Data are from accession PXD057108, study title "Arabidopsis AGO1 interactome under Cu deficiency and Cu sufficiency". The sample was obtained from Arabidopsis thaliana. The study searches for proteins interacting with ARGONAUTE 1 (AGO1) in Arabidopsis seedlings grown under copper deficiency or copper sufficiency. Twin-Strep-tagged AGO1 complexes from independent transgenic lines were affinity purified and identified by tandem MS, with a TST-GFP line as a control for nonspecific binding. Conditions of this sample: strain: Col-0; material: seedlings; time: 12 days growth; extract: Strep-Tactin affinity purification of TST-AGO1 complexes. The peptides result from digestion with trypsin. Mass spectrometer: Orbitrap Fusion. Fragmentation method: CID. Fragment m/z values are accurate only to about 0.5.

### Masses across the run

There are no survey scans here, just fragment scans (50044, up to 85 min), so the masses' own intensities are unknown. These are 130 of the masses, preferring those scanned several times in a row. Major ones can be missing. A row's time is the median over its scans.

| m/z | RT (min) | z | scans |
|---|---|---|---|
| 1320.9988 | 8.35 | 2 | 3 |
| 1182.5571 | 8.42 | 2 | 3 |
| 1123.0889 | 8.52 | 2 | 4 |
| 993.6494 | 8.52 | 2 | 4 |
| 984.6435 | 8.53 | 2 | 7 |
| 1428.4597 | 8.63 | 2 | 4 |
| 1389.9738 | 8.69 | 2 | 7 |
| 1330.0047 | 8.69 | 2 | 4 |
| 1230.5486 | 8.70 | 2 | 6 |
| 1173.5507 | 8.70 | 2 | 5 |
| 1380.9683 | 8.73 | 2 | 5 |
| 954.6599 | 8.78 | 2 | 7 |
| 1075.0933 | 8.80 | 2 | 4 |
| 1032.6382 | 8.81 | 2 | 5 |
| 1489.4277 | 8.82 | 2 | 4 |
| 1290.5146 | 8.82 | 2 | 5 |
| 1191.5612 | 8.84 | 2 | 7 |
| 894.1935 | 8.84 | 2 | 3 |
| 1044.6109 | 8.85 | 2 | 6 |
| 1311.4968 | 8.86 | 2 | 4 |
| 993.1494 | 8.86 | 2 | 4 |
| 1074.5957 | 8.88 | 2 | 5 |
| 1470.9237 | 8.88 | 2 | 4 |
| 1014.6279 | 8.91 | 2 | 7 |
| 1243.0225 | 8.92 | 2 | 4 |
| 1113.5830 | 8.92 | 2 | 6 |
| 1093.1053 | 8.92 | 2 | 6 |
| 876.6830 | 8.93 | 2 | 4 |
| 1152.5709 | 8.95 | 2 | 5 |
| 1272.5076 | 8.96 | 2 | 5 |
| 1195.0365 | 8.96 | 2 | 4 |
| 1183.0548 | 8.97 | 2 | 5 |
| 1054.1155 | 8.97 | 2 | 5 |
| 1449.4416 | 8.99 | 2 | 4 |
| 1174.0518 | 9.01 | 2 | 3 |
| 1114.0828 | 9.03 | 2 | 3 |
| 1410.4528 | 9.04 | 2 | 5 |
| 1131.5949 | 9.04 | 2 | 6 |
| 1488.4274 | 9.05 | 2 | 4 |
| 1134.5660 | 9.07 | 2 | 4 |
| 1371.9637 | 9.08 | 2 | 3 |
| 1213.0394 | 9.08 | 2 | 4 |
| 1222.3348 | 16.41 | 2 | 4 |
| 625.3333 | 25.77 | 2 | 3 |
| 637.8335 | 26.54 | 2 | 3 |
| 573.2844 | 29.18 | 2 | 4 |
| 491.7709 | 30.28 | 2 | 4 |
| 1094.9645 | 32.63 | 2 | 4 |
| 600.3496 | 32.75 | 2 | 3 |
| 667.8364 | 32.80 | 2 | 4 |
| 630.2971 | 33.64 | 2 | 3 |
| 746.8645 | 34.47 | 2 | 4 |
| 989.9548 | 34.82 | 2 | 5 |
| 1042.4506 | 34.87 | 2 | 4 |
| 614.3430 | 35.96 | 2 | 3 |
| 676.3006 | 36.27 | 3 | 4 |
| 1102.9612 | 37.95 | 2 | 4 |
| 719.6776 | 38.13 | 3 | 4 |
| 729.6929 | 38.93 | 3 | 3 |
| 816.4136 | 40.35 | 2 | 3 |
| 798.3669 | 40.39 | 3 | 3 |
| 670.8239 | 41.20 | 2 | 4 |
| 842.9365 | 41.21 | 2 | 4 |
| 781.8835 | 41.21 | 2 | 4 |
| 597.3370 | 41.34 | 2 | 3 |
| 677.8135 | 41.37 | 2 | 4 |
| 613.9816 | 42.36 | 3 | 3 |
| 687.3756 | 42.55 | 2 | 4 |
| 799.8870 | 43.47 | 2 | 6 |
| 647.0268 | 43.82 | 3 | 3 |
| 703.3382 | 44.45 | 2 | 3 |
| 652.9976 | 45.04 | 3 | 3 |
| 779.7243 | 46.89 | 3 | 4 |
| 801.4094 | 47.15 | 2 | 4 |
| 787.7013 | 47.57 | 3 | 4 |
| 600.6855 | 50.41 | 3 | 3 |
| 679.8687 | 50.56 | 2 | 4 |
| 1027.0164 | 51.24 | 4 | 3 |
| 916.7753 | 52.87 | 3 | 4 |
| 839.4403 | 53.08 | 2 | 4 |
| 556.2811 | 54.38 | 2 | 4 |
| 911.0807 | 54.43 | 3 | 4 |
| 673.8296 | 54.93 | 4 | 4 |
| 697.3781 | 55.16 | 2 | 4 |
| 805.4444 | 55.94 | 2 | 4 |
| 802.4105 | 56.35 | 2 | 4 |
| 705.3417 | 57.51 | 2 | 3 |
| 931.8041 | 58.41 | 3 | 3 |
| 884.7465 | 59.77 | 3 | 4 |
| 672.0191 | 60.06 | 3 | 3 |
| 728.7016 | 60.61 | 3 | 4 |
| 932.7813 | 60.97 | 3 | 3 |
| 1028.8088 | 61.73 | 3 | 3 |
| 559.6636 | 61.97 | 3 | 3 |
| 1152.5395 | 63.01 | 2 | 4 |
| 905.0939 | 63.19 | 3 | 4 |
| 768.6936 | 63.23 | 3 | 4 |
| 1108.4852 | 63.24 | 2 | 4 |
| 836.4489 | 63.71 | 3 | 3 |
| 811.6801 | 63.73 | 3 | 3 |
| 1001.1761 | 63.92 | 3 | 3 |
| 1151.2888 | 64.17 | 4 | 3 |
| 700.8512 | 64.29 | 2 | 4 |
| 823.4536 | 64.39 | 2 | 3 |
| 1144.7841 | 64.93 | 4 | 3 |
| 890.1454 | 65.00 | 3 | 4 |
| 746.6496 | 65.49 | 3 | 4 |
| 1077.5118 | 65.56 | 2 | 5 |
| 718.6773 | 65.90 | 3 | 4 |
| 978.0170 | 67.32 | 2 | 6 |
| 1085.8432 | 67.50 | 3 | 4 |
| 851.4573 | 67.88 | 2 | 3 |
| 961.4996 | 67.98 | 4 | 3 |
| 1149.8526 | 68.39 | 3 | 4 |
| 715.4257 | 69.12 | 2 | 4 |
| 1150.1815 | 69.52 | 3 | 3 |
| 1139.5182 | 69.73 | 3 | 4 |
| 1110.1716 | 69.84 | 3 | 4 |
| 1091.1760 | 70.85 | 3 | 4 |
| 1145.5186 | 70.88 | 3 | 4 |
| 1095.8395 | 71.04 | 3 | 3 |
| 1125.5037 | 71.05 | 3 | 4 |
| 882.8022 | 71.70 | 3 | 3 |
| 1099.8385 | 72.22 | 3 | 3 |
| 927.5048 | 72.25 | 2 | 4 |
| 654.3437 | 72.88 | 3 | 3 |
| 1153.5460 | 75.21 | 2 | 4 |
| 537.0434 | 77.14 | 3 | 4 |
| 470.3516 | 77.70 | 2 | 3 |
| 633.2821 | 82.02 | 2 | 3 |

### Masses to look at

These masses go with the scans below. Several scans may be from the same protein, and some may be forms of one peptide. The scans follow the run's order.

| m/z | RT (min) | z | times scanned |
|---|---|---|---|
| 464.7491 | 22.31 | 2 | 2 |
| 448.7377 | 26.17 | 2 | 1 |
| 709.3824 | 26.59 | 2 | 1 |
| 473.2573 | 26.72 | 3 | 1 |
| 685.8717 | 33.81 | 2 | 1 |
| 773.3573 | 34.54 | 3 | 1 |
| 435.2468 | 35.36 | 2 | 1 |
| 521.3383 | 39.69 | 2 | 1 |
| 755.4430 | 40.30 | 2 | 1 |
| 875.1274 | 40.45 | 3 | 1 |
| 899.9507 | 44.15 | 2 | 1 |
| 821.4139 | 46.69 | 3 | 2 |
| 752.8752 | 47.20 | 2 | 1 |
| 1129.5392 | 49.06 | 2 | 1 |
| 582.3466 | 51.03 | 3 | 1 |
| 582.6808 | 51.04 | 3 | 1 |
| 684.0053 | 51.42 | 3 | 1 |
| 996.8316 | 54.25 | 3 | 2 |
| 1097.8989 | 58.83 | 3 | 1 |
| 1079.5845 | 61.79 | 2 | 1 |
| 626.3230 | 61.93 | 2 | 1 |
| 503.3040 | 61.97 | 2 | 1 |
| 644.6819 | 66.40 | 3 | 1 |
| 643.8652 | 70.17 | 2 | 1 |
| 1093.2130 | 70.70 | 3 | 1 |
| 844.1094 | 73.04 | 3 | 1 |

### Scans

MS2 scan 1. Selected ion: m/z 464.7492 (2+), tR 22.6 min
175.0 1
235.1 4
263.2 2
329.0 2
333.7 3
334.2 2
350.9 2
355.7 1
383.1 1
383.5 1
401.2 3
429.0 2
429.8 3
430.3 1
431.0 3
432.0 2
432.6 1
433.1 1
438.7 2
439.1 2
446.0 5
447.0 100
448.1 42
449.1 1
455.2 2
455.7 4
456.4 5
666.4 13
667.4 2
Peak identities:
  666.4 y5
  333.7 y5++
  263.2 b2 +YV
  235.1 a2
  455.7 parent-H2O++
  667.4 y5 13C
Top candidate: YVAEKYR
P(correct): 90%
Could also be: none found
Source protein: Glutathione S-transferase F9 (GSTF9, O80852)

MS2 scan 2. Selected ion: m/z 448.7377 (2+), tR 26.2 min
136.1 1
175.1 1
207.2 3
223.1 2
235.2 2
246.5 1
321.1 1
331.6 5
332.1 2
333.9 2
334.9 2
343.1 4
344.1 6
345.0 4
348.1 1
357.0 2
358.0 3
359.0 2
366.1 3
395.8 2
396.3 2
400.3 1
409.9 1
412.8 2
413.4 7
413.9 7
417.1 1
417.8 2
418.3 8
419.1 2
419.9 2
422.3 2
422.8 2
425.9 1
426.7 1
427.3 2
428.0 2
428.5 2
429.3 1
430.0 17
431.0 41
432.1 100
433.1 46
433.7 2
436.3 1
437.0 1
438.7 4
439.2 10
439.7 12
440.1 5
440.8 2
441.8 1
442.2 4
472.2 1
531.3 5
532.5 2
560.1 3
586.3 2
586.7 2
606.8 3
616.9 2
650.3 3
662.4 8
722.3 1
Peak identities:
  418.3 y3 +KDR
  531.3 y4 +I
  662.4 y5 +M
  413.4 y6++ +Y
  235.2 b2 +AY
  366.1 b3 +M
  207.2 a2
  439.7 parent-H2O++
  532.5 y4 13C
Top candidate: AYMIKDR
P(correct): 90%
Could also be: none found
Source protein: Glutathione S-transferase F9 (GSTF9, O80852) (or a close relative)

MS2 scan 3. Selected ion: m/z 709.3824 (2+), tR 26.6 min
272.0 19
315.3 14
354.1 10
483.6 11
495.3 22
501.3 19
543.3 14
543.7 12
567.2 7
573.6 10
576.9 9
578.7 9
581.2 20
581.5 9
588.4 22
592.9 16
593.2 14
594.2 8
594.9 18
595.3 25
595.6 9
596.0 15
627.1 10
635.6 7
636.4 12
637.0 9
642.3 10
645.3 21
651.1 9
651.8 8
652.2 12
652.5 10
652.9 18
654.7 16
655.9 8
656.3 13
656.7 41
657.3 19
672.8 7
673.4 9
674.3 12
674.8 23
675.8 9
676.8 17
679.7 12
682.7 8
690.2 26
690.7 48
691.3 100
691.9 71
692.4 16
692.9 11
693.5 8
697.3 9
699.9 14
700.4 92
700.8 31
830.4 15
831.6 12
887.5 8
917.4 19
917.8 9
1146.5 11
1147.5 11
Peak identities:
  501.3 y5
  588.4 y6 +S
  1146.5 y12
  272.0 b2 +RD
  830.4 b8
  917.4 b9 +S
  700.4 parent-H2O++
Top candidate: RDGPGPLHSPAVSK
P(correct): 99%
Could also be: none found
Source protein: Eukaryotic translation initiation factor isoform 4G-1 (EIF(ISO)4G1, Q93ZT6)

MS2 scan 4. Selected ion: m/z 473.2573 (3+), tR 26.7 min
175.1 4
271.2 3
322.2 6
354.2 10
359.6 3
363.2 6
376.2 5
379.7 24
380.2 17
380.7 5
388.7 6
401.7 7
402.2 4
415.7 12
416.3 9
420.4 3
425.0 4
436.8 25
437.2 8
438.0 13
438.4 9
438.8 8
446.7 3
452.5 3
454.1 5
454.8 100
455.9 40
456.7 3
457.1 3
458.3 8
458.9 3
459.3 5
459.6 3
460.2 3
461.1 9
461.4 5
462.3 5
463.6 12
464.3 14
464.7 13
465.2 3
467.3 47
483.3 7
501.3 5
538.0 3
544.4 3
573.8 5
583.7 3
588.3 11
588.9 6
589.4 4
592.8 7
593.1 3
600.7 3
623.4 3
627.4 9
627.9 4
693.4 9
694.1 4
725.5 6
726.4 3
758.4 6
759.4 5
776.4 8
Peak identities:
  501.3 y5
  588.3 y6 +S
  725.5 y7 +H
  693.4 b7
  415.7 b8++ +H
  354.2 y7-H2O++
  627.4 b13-H2O++
  467.3 parent-H2O+++
  726.4 y7 13C
Top candidate: RDGPGPLHSPAVSK
P(correct): 90%
Could also be: none found
Source protein: Eukaryotic translation initiation factor isoform 4G-1 (EIF(ISO)4G1, Q93ZT6)

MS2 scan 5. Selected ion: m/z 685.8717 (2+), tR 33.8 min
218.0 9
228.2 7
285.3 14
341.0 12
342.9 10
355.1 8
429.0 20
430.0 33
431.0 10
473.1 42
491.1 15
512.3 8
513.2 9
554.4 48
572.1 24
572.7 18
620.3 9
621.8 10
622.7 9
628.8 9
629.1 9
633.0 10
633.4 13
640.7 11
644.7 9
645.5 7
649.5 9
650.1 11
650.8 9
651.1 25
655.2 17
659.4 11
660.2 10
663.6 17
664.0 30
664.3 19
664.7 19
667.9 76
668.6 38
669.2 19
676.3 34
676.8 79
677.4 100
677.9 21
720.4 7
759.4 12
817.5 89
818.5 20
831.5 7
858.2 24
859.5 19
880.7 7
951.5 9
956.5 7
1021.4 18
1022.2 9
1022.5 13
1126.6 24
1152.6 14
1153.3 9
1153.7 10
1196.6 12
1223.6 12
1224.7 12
Peak identities:
  491.1 y4
  663.6 y6 +AT
  720.4 y7 +G
  817.5 y8 +P
  629.1 y12++
  228.2 b2 +NL
  285.3 b3 +G
  554.4 b5 +LR
  355.1 b7++ +PG
  880.7 b9 +AT
  951.5 b10 +A
  1196.6 b12 +NM
  956.5 y9-NH3
  1126.6 y11-NH3
  633.4 b6-H2O
  676.8 parent-H2O++
  818.5 y8 13C
Top candidate: NLGLRPGATANMR
P(correct): 99%
Could also be: none found
Source protein: Eukaryotic translation initiation factor isoform 4G-1 (EIF(ISO)4G1, Q93ZT6)

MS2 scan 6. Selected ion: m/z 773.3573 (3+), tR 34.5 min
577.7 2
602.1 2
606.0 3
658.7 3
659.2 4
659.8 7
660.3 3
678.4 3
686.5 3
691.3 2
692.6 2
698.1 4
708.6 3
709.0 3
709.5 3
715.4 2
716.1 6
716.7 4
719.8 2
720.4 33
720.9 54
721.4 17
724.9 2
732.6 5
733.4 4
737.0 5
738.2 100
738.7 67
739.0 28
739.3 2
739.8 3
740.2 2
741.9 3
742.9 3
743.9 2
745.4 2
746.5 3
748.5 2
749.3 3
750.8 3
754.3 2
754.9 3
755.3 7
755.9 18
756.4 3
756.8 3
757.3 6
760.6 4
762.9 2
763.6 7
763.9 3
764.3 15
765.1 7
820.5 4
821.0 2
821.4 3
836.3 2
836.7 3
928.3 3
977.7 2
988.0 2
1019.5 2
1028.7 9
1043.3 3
Peak identities: nothing assigned
Top candidate: no peptide assigned

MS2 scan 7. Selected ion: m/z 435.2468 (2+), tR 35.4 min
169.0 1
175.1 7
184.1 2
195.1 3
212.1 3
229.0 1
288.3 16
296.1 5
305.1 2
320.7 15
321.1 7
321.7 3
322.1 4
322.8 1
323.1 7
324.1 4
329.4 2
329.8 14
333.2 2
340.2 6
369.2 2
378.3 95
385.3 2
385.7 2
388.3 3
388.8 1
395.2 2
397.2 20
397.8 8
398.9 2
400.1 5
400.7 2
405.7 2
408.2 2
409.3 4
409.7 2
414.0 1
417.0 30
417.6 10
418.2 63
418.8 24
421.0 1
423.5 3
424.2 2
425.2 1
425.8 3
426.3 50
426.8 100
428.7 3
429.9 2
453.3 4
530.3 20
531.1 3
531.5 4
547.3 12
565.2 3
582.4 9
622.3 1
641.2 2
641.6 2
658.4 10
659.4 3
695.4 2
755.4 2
Peak identities:
  175.1 y1 +R
  288.3 y2 +L
  417.0 y3 +E
  530.3 y4 +L
  658.4 y5 +Q
  329.8 y5++
  378.3 y6++ +P
  212.1 b2 +NP
  340.2 b3 +Q
  453.3 b4 +L
  582.4 b5 +E
  320.7 y5-H2O++
  195.1 b2-NH3
  323.1 b3-NH3
  565.2 b5-NH3
  426.3 parent-H2O++
  659.4 y5 13C
Top candidate: NPQLELR
P(correct): 99%
Could also be: none found
Source protein: Eukaryotic translation initiation factor isoform 4G-1 (EIF(ISO)4G1, Q93ZT6)

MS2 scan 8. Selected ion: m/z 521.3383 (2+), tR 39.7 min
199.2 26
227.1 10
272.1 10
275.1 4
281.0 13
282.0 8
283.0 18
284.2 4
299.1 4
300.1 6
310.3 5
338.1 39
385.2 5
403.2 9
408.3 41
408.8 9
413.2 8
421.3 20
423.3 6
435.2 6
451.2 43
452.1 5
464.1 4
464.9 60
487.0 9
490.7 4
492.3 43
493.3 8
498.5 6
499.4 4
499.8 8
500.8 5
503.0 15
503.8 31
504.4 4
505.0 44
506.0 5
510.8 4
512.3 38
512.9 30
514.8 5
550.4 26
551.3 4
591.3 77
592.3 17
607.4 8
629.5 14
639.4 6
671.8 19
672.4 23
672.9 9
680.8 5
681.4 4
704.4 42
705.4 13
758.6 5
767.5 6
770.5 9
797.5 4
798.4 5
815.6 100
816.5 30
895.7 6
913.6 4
Peak identities:
  275.1 y2 +QK
  403.2 y3 +K
  629.5 y5 +LL
  758.6 y6 +E
  815.6 y7 +G
  408.3 y7++
  464.9 y8++ +I
  227.1 b2 +LI
  413.2 b4 +GE
  639.4 b6 +LL
  767.5 b7 +K
  895.7 b8 +Q
  797.5 y7-H2O
  798.4 y7-NH3
  199.2 a2
  512.3 parent-H2O++
  816.5 y7 13C
Top candidate: LIGELLKQK
P(correct): 99%
Could also be: none found
Source protein: Eukaryotic translation initiation factor isoform 4G-1 (EIF(ISO)4G1, Q93ZT6) (or a close relative)

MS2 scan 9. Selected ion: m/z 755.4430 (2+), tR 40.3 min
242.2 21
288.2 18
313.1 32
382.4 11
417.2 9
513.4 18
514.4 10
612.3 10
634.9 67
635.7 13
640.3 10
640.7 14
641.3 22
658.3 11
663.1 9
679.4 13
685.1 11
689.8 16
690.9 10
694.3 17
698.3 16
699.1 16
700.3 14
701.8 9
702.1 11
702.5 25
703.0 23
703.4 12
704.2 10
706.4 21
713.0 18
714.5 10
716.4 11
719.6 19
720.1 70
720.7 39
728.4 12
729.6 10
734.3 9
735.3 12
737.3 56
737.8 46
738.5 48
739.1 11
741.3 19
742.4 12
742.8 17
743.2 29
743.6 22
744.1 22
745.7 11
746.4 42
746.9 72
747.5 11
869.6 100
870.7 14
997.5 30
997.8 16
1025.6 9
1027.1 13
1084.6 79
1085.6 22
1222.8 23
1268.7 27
Relative to scan 7, the neutral mass is about 640.39 Da heavier. Recurring here: scan 7's y2, y3 and y5. Shifted by that mass: that scan's b5 to 1222.8 (b11 here).
Peak identities:
  288.2 y2 +LR
  417.2 y3 +E
  658.3 y5 +QL
  869.6 y7 +NP
  997.5 y8 +K
  1084.6 y9 +S
  1268.7 y11 +AL
  634.9 y11++
  699.1 y12++ +Q
  242.2 b2 +LQ
  313.1 b3 +A
  513.4 b5 +LS
  1222.8 b11
  640.3 y5-H2O
  641.3 b6 or y5-NH3
  746.9 parent-H2O++
  870.7 y7 13C
  1085.6 y9 13C
Top candidate: LQALSKNPQLELR
P(correct): 99%
Could also be: none found
Source protein: Eukaryotic translation initiation factor isoform 4G-1 (EIF(ISO)4G1, Q93ZT6)

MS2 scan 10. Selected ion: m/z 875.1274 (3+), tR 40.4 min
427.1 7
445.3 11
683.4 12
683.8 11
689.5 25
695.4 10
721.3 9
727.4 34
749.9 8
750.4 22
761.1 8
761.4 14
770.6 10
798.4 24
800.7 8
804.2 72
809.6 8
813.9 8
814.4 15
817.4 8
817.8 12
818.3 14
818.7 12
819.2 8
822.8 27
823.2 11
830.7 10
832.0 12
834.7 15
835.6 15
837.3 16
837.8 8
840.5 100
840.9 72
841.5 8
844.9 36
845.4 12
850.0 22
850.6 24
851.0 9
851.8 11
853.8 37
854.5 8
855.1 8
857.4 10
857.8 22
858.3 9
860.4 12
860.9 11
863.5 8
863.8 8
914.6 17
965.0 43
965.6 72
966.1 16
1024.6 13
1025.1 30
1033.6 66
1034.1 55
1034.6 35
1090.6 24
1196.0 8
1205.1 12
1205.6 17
Peak identities:
  817.4 y8
  749.9 y14++
  814.4 y15++ +E
  850.0 y16++ +A
  914.6 y17++ +E
  965.0 y18++ +T
  1033.6 y19++ +H
  1090.6 y20++ +I
  727.4 y20+++
  1205.6 y22++ +TE
  804.2 y22+++
  445.3 b4
  695.4 b6 +IH
  1196.0 y22-H2O++
  427.1 b4-H2O
Top candidate: TITEIHTEAEKNLGLRPGATANMR
P(correct): 90%
Could also be: none found
Source protein: Eukaryotic translation initiation factor isoform 4G-1 (EIF(ISO)4G1, Q93ZT6)

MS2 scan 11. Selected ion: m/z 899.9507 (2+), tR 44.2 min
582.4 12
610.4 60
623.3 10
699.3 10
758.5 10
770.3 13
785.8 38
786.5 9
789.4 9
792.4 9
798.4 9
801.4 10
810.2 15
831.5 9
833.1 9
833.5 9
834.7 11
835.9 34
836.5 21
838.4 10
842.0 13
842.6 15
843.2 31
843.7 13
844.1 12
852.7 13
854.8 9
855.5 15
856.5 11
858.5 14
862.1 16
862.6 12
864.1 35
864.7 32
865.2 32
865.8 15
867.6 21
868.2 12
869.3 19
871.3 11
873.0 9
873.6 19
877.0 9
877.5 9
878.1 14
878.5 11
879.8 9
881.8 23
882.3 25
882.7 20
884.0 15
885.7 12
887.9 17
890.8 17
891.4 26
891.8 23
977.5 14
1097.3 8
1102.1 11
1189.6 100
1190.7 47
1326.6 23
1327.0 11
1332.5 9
Peak identities:
  878.5 y7
  977.5 y8 +V
  1189.6 y10 +PD
  1326.6 y11 +H
  835.9 y14++ +MNV
  610.4 b5
  582.4 a5
  1190.7 y10 13C
Top candidate: KMNVHPDVNFEELAR
P(correct): 90%
Could also be: none found
Source protein: 26S proteasome regulatory subunit 6A homolog A (RPT5A, Q9SEI2)

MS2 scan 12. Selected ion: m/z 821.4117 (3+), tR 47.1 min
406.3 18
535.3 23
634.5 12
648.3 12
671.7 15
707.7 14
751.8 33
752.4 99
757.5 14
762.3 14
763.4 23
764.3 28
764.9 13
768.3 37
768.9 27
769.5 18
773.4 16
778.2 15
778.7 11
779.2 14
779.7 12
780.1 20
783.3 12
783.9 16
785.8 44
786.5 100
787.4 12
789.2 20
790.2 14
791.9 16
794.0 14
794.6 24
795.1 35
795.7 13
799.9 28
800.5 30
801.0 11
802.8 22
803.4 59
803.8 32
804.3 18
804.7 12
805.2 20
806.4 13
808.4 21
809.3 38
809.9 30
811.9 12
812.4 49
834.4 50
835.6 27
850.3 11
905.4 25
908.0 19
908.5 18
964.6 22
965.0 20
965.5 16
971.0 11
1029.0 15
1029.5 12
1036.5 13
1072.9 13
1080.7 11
Peak identities:
  406.3 y3 +AC[Carbamidomethyl]R
  535.3 y4 +E
  648.3 y5 +I
  763.4 y6 +D
  834.4 y7 +A
  905.4 y8 +A
  773.4 b7
  779.7 b15++
  908.0 b18++ +AAD
  964.6 b19++ +I
  1029.0 b20++ +E
  812.4 b8-H2O
  835.6 y7 13C
Top candidate: IVESSEQGKSLLASQAADIEAC[Carbamidomethyl]R
P(correct): 90%
Could also be: none found
Source protein: Eukaryotic translation initiation factor isoform 4G-1 (EIF(ISO)4G1, Q93ZT6)

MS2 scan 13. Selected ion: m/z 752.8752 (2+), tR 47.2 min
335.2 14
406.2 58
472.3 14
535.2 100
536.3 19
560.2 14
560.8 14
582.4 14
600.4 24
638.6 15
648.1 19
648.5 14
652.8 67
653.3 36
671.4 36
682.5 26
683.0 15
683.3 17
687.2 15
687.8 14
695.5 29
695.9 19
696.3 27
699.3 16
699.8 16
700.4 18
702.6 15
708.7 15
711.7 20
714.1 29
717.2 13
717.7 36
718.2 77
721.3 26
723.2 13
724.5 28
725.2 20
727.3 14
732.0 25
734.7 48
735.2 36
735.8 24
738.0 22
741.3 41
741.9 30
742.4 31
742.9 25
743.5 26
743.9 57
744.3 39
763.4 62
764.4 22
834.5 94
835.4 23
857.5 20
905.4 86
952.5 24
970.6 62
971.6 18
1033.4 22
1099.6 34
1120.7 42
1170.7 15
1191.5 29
Against scan 12, the neutral mass is about 957.48 Da lighter. Recurring here: scan 12's y3, y4, y6, y7 and y8.
Peak identities:
  335.2 y2 +C[Carbamidomethyl]R
  406.2 y3 +A
  535.2 y4 +E
  763.4 y6 +DI
  834.5 y7 +A
  905.4 y8 +A
  1033.4 y9 +Q
  1120.7 y10 +S
  560.8 y10++
  1191.5 y11 +A
  652.8 y12++ +L
  472.3 b5
  600.4 b6 +Q
  671.4 b7 +A
  857.5 b9 +AD
  970.6 b10 +I
  1099.6 b11 +E
  1170.7 b12 +A
  582.4 b6-H2O
  724.5 b8-H2O
  952.5 b10-H2O
  743.9 parent-H2O++
  536.3 y4 13C
  764.4 y6 13C
  835.4 y7 13C
  971.6 b10 13C
Top candidate: SLLASQAADIEAC[Carbamidomethyl]R
P(correct): 99%
Could also be: none found
Source protein: Eukaryotic translation initiation factor isoform 4G-1 (EIF(ISO)4G1, Q93ZT6)

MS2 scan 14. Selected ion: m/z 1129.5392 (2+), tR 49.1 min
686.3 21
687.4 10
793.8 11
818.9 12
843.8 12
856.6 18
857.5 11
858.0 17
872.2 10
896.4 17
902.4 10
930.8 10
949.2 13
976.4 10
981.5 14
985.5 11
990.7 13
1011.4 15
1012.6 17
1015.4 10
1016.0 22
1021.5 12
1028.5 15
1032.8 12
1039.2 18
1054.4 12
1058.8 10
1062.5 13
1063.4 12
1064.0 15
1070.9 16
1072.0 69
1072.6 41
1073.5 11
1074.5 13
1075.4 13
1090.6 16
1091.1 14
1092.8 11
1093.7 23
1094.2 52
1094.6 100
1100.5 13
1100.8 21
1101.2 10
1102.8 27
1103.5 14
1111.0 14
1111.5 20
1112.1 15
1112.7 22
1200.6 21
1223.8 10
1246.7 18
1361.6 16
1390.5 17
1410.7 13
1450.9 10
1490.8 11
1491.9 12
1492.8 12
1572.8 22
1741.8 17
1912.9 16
Peak identities:
  686.3 y6
  856.6 y8 +GI
  985.5 y9 +E
  1246.7 y11 +FN
  1361.6 y12 +D
  1490.8 y13 +E
  1741.8 y15 +NH
  1072.0 y19++
  896.4 b8
  1011.4 b9 +D
  687.4 y6 13C
  857.5 y8 13C
  1491.9 y13 13C
Top candidate: DATEVNHEDFNEGIIQVQAK picked at isotope +1
P(correct): 40%
Could also be: DATEVN[Deamidated]HEDFNEGIIQVQAK (40%)
Source protein: 26S proteasome regulatory subunit 6A homolog A (RPT5A, Q9SEI2) (or a close relative), if the peptide is right

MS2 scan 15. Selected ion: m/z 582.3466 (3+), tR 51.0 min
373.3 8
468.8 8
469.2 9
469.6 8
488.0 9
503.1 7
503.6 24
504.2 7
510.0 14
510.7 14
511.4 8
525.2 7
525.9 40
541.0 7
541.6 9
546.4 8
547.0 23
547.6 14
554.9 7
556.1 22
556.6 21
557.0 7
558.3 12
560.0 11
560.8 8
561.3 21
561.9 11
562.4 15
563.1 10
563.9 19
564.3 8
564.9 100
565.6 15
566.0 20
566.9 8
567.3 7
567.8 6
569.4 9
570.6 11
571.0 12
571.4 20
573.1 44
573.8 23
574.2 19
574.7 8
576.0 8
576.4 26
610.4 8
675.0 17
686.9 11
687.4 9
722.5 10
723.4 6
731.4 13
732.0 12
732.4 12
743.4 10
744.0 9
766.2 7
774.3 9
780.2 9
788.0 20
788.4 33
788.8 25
Peak identities:
  373.3 y3 +LLK
  503.6 y8++
  610.4 y10++ +LT
  731.4 y12++ +NK
  788.4 y13++ +L
  525.9 y13+++
  686.9 b12++
  743.4 b13++ +L
Top candidate: GILNKLTPEKYDLLK
P(correct): 90%
Could also be: none found
Source protein: Eukaryotic translation initiation factor isoform 4G-1 (EIF(ISO)4G1, Q93ZT6)

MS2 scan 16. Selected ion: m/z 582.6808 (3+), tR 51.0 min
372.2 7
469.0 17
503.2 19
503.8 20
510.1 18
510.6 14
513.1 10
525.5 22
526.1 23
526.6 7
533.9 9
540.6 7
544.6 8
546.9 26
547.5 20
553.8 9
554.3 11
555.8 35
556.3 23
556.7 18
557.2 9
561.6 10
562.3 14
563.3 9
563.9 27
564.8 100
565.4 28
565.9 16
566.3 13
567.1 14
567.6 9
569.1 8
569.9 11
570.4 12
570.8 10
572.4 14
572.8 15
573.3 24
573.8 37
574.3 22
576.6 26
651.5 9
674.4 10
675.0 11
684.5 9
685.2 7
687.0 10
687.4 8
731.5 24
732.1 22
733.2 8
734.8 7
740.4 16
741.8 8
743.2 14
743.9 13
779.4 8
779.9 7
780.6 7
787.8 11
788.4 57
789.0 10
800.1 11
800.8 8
Peak identities:
  651.5 y5
  553.8 y9++
  674.4 y11++ +KL
  731.5 y12++ +N
  788.4 y13++ +L
  740.4 b7
  687.0 b12++
  800.1 b14++ +LL
Top candidate: GILNKLTPEKYDLLK picked at isotope +1
P(correct): 90%
Could also be: none found
Source protein: Eukaryotic translation initiation factor isoform 4G-1 (EIF(ISO)4G1, Q93ZT6)

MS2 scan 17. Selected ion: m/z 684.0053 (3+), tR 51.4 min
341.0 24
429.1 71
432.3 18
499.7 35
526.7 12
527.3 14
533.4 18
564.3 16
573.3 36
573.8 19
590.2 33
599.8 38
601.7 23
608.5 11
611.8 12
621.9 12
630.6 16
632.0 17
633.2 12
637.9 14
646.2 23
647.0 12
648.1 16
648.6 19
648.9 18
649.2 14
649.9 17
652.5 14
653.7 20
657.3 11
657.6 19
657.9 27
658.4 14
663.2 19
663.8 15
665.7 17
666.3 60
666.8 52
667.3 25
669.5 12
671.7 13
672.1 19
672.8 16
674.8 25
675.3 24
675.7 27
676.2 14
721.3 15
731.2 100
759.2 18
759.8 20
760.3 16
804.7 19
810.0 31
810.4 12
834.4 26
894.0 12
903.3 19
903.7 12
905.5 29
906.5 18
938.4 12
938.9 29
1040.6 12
Peak identities:
  432.3 y3 +WAR
  533.4 y4 +T
  590.2 y5 +G
  905.5 y8 +GEE
  526.7 y9++ +F
  648.1 y11++ +EL
  499.7 b9++
  573.3 b10++ +F
  601.7 b11++ +G
  666.3 b12++ +E
  731.2 b13++ +E
  810.0 b15++ +GT
  938.4 b17++ +WA
  906.5 y8 13C
Top candidate: VQRETAAELFGEEGTWAR
P(correct): 99%
Could also be: none found
Source protein: Eukaryotic translation initiation factor isoform 4G-1 (EIF(ISO)4G1, Q93ZT6)

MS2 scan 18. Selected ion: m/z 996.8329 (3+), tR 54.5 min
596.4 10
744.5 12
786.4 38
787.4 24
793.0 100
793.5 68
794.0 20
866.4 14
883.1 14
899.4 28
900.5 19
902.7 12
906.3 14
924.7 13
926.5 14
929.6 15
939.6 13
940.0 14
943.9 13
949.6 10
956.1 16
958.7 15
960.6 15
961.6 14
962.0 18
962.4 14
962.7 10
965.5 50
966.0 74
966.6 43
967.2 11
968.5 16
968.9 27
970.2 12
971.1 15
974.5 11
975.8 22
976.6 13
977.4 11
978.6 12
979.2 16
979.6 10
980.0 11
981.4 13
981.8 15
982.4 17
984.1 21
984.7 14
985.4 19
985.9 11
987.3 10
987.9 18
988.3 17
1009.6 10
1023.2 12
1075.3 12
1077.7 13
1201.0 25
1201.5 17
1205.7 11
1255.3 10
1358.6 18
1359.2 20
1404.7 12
Peak identities:
  793.5 y6
  744.5 y13++
  793.0 y14++ +P
  866.4 y15++ +F
  966.0 y17++ +PT
  1404.7 b12
Top candidate: LC[Carbamidomethyl]SDINDQLPTFPPAEPGDKEITFKR
P(correct): 90%
Could also be: none found
Source protein: Eukaryotic translation initiation factor isoform 4G-1 (EIF(ISO)4G1, Q93ZT6)

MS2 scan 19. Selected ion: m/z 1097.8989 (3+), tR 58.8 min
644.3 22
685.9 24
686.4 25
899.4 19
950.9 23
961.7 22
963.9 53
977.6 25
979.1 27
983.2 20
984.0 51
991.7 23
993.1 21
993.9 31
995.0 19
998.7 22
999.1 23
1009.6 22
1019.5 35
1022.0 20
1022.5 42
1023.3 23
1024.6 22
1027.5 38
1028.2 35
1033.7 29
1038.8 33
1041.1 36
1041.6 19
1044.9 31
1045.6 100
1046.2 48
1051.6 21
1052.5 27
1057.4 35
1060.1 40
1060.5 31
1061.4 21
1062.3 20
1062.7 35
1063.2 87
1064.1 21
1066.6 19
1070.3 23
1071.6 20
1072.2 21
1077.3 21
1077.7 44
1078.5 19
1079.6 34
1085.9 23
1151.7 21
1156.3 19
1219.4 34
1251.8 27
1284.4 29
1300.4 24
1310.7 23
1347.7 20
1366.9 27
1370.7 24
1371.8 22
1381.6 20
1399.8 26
Peak identities:
  644.3 y5
  998.7 y8 +QIL
  1370.7 y11 +PQF
  899.4 y15++
  963.9 y16++ +Q
  1027.5 y17++ +Q
  1219.4 y20++ +QQQ
  1347.7 y22++ +QQ
  1366.9 b11
  961.7 b16++
  1371.8 y11 13C
Top candidate: QDILQQQQQQQQQGQNPQFQILLQQQK
P(correct): 90%
Could also be: none found
Source protein: Probable transcriptional regulator SLK2 (SLK2, Q94BP0)

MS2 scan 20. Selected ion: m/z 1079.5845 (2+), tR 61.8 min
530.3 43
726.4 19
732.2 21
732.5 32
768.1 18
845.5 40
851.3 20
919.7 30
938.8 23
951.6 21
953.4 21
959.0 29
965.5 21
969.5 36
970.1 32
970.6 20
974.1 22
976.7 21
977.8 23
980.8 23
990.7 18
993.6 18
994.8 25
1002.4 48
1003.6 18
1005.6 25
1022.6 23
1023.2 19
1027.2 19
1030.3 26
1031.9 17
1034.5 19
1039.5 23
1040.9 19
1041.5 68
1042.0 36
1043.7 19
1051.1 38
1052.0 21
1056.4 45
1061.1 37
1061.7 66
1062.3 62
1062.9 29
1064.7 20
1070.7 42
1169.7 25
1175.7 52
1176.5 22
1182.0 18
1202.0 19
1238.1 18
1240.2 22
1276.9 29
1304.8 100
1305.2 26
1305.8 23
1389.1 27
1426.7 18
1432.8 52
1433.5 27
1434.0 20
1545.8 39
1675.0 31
Peak identities:
  530.3 y4
  732.5 y6 +SD
  845.5 y7 +L
  1175.7 y10 +TTQ
  1304.8 y11 +E
  1432.8 y12 +K
  1545.8 y13 +L
  1675.0 y14 +E
  726.4 b6
  1426.7 b12
  965.5 b8-H2O
  1070.7 parent-H2O++
  1176.5 y10 13C
Top candidate: EQLLELKETTQLSDEILR
P(correct): 90%
Could also be: none found
Source protein: Eukaryotic translation initiation factor isoform 4G-1 (EIF(ISO)4G1, Q93ZT6)

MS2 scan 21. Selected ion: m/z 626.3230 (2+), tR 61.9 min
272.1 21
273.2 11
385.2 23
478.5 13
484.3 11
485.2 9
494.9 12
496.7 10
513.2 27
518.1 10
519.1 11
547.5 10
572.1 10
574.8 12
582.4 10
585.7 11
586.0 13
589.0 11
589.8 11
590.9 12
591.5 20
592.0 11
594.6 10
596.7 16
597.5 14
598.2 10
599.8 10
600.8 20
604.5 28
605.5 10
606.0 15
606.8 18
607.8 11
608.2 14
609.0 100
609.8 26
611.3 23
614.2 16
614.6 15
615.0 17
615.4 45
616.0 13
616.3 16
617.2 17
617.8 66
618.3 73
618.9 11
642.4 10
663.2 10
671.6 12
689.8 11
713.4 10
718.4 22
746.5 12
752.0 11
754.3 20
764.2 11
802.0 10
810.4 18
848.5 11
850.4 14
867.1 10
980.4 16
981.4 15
Peak identities:
  272.1 y2 +PR
  385.2 y3 +L
  484.3 y4 +V
  746.5 y6 +FD
  980.4 b9
  617.2 parent-H2O++
Top candidate: GFEATFDVLPR
P(correct): 90%
Could also be: none found
Source protein: Probable transcriptional regulator SLK2 (SLK2, Q94BP0)

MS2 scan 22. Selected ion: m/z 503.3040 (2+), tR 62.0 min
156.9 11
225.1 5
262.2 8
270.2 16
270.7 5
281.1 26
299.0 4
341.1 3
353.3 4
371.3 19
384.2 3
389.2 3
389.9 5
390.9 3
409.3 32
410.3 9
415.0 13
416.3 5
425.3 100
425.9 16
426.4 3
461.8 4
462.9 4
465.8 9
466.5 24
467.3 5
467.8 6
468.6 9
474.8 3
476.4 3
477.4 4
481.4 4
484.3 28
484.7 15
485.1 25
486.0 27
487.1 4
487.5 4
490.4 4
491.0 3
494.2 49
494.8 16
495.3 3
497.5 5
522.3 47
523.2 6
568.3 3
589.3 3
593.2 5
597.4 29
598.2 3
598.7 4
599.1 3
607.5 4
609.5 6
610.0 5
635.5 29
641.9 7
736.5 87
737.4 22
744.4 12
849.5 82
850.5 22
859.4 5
Peak identities:
  262.2 y2 +DK
  409.3 y3 +F
  522.3 y4 +I
  635.5 y5 +L
  736.5 y6 +T
  849.5 y7 +I
  425.3 y7++
  474.8 y8++ +V
  270.2 b3 +GVI
  371.3 b4 +T
  484.3 b5 +L
  597.4 b6 +I
  744.4 b7 +F
  859.4 b8 +D
  465.8 y8-H2O++
  353.3 b4-H2O
  494.2 parent-H2O++
  410.3 y3 13C
  523.2 y4 13C
  598.2 b6 13C
  737.4 y6 13C
  850.5 y7 13C
Top candidate: GVITLIFDK
P(correct): 99%
Could also be: none found
Source protein: Eukaryotic translation initiation factor isoform 4G-1 (EIF(ISO)4G1, Q93ZT6)

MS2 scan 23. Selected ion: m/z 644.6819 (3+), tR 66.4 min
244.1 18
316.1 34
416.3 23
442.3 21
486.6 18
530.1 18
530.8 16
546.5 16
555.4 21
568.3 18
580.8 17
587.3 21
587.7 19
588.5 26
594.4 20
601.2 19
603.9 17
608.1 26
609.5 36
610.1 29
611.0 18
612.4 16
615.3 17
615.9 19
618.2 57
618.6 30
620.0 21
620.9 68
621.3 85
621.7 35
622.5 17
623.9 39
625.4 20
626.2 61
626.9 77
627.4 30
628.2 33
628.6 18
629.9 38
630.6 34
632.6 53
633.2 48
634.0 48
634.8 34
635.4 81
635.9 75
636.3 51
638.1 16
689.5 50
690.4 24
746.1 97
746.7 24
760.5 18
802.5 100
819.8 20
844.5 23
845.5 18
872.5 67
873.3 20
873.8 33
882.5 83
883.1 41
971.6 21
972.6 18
Peak identities:
  760.5 y7
  615.9 y11++
  689.5 y12++ +F
  746.1 y13++ +I
  802.5 y14++ +I
  882.5 y15++ +C[Carbamidomethyl]
  621.3 y16+++ +P
  442.3 b4
  555.4 b5 +I
Top candidate: APC[Carbamidomethyl]IIFIDEIDAIGTKR
P(correct): 90%
Could also be: none found
Source protein: 26S proteasome regulatory subunit 6A homolog A (RPT5A, Q9SEI2)

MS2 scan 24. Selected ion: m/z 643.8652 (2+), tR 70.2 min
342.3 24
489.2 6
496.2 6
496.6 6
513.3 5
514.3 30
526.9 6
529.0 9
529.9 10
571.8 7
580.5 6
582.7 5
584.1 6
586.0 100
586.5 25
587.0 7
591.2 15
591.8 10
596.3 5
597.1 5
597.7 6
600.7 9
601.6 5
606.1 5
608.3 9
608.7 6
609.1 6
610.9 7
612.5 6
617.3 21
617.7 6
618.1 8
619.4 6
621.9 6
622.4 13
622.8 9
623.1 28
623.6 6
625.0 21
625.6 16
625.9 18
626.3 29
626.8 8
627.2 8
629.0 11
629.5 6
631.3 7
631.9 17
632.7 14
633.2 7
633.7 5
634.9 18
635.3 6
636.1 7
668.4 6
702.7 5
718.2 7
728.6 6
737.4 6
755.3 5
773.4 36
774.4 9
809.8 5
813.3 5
Peak identities:
  773.4 y7
  514.3 b5
  496.2 b5-H2O
  634.9 parent-H2O++
  774.4 y7 13C
Top candidate: LISSLPSQLLES
P(correct): 60%
Could also be: none found
Source protein: Flavin-containing monooxygenase FMO GS-OX5 (FMOGS-OX5, A8MRX0), if the peptide is right

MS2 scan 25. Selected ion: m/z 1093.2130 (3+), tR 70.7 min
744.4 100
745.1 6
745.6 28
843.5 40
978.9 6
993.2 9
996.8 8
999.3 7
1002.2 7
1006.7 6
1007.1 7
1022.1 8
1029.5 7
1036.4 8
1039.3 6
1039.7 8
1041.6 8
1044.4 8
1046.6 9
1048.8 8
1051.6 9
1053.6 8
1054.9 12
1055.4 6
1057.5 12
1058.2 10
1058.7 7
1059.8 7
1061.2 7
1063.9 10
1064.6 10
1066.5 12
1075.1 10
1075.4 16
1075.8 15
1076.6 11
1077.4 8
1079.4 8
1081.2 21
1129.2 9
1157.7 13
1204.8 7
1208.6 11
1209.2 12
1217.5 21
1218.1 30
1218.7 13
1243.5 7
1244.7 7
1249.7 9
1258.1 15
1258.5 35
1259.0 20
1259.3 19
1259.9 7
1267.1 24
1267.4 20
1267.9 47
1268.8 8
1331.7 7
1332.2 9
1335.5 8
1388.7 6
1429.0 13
Peak identities:
  744.4 y7
  843.5 y8 +V
  1157.7 y11 +SNL
  1258.5 y24++
  1331.7 y25++ +F
  1077.4 b10
  1267.1 b24++
  1053.6 y10-NH3
  1051.6 b20-H2O++
  1208.6 b23-H2O++
  1217.5 b12-H2O or b23++
Top candidate: ETAAELFGEEGTWARGESVVSNLVPVQSASR picked at isotope +1
P(correct): 60%
Could also be: none found
Source protein: Eukaryotic translation initiation factor isoform 4G-1 (EIF(ISO)4G1, Q93ZT6), if the peptide is right

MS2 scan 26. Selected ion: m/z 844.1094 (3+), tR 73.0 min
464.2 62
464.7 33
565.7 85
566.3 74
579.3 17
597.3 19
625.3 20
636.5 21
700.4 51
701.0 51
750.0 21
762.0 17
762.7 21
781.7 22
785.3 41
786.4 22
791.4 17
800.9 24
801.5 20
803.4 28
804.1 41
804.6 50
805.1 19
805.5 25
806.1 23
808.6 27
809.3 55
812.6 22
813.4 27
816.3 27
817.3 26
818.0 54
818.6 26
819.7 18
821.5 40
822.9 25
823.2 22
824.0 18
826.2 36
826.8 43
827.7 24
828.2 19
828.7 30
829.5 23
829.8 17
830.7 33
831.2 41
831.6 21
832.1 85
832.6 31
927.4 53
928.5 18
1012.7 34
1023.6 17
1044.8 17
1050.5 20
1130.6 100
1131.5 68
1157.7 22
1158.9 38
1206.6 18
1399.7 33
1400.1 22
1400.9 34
Peak identities:
  625.3 y5
  785.3 y6 +C[Carbamidomethyl]
  565.7 y9++ +PTF
  1023.6 y17++
  597.3 b6
  1157.7 b11
  1399.7 b13 +LE
  700.4 b13++
  579.3 b11++ or b6-H2O
  1130.6 y9 or y19++
  786.4 y6 13C
Top candidate: GVITLIFDKAVLEPTFC[Carbamidomethyl]PM[Oxidation]YAK picked at isotope +1
P(correct): 65%
Could also be: none found
Source protein: Eukaryotic translation initiation factor isoform 4G-1 (EIF(ISO)4G1, Q93ZT6), if the peptide is right

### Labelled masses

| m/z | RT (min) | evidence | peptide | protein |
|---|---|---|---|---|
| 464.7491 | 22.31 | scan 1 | YVAEKYR | GSTF9 |
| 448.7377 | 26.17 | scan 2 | AYMIKDR | GSTF9 (or a close relative) |
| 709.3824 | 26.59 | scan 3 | RDGPGPLHSPAVSK | EIF(ISO)4G1 |
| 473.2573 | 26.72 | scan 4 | RDGPGPLHSPAVSK | EIF(ISO)4G1 |
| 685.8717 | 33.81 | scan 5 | NLGLRPGATANMR | EIF(ISO)4G1 |
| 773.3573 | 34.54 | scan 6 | unlabelled | - |
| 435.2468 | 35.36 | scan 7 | NPQLELR | EIF(ISO)4G1 |
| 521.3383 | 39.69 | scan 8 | LIGELLKQK | EIF(ISO)4G1 (or a close relative) |
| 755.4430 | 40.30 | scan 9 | LQALSKNPQLELR | EIF(ISO)4G1 |
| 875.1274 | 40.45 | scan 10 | TITEIHTEAEKNLGLRPGATANMR | EIF(ISO)4G1 |
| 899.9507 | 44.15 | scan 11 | KMNVHPDVNFEELAR | RPT5A |
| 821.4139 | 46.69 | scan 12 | IVESSEQGKSLLASQAADIEAC[Carbamidomethyl]R | EIF(ISO)4G1 |
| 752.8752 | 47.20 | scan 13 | SLLASQAADIEAC[Carbamidomethyl]R | EIF(ISO)4G1 |
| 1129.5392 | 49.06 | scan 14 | DATEVNHEDFNEGIIQVQAK picked at isotope +1 (only a guess) | RPT5A (or a close relative), if the peptide is right |
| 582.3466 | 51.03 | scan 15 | GILNKLTPEKYDLLK | EIF(ISO)4G1 |
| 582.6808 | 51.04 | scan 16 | GILNKLTPEKYDLLK picked at isotope +1 | EIF(ISO)4G1 |
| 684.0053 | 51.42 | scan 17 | VQRETAAELFGEEGTWAR | EIF(ISO)4G1 |
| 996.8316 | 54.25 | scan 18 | LC[Carbamidomethyl]SDINDQLPTFPPAEPGDKEITFKR | EIF(ISO)4G1 |
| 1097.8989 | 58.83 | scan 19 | QDILQQQQQQQQQGQNPQFQILLQQQK | SLK2 |
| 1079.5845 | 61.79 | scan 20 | EQLLELKETTQLSDEILR | EIF(ISO)4G1 |
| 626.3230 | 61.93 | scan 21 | GFEATFDVLPR | SLK2 |
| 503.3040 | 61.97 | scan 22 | GVITLIFDK | EIF(ISO)4G1 |
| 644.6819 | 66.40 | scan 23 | APC[Carbamidomethyl]IIFIDEIDAIGTKR | RPT5A |
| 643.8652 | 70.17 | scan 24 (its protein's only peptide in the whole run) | LISSLPSQLLES (uncertain) | FMOGS-OX5, if the peptide is right (rests on one peptide) |
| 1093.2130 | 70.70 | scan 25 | ETAAELFGEEGTWARGESVVSNLVPVQSASR picked at isotope +1 (uncertain) | EIF(ISO)4G1, if the peptide is right |
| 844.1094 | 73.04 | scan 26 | GVITLIFDKAVLEPTFC[Carbamidomethyl]PM[Oxidation]YAK picked at isotope +1 (uncertain) | EIF(ISO)4G1, if the peptide is right |

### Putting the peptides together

- Scans 1 and 2: 2 peptides of Glutathione S-transferase F9 (GSTF9, O80852). These scans cover residues 72-78 and 182-188 of its 215 residues. 1 of the peptides could also come from a close relative.
- Scans 3, 4, 5, 7, 8, 9, 10, 12, 13, 15, 16, 17, 18, 20 and 22: 13 peptides of Eukaryotic translation initiation factor isoform 4G-1 (EIF(ISO)4G1, Q93ZT6). These scans cover residues 75-110, 221-235, 251-259, 273-298, 347-355, 414-426, 453-476, 534-547 and 756-778 of its 780 residues. 1 of the peptides could also come from a close relative. Scans 25 and 26 may belong here too.
- Scans 11 and 23: 2 peptides of 26S proteasome regulatory subunit 6A homolog A (RPT5A, Q9SEI2). These scans cover residues 264-280 and 357-371 of its 424 residues. Scan 14 may belong here too.
- Scans 19 and 21: 2 peptides of Probable transcriptional regulator SLK2 (SLK2, Q94BP0). These scans cover residues 203-229 and 367-377 of its 816 residues.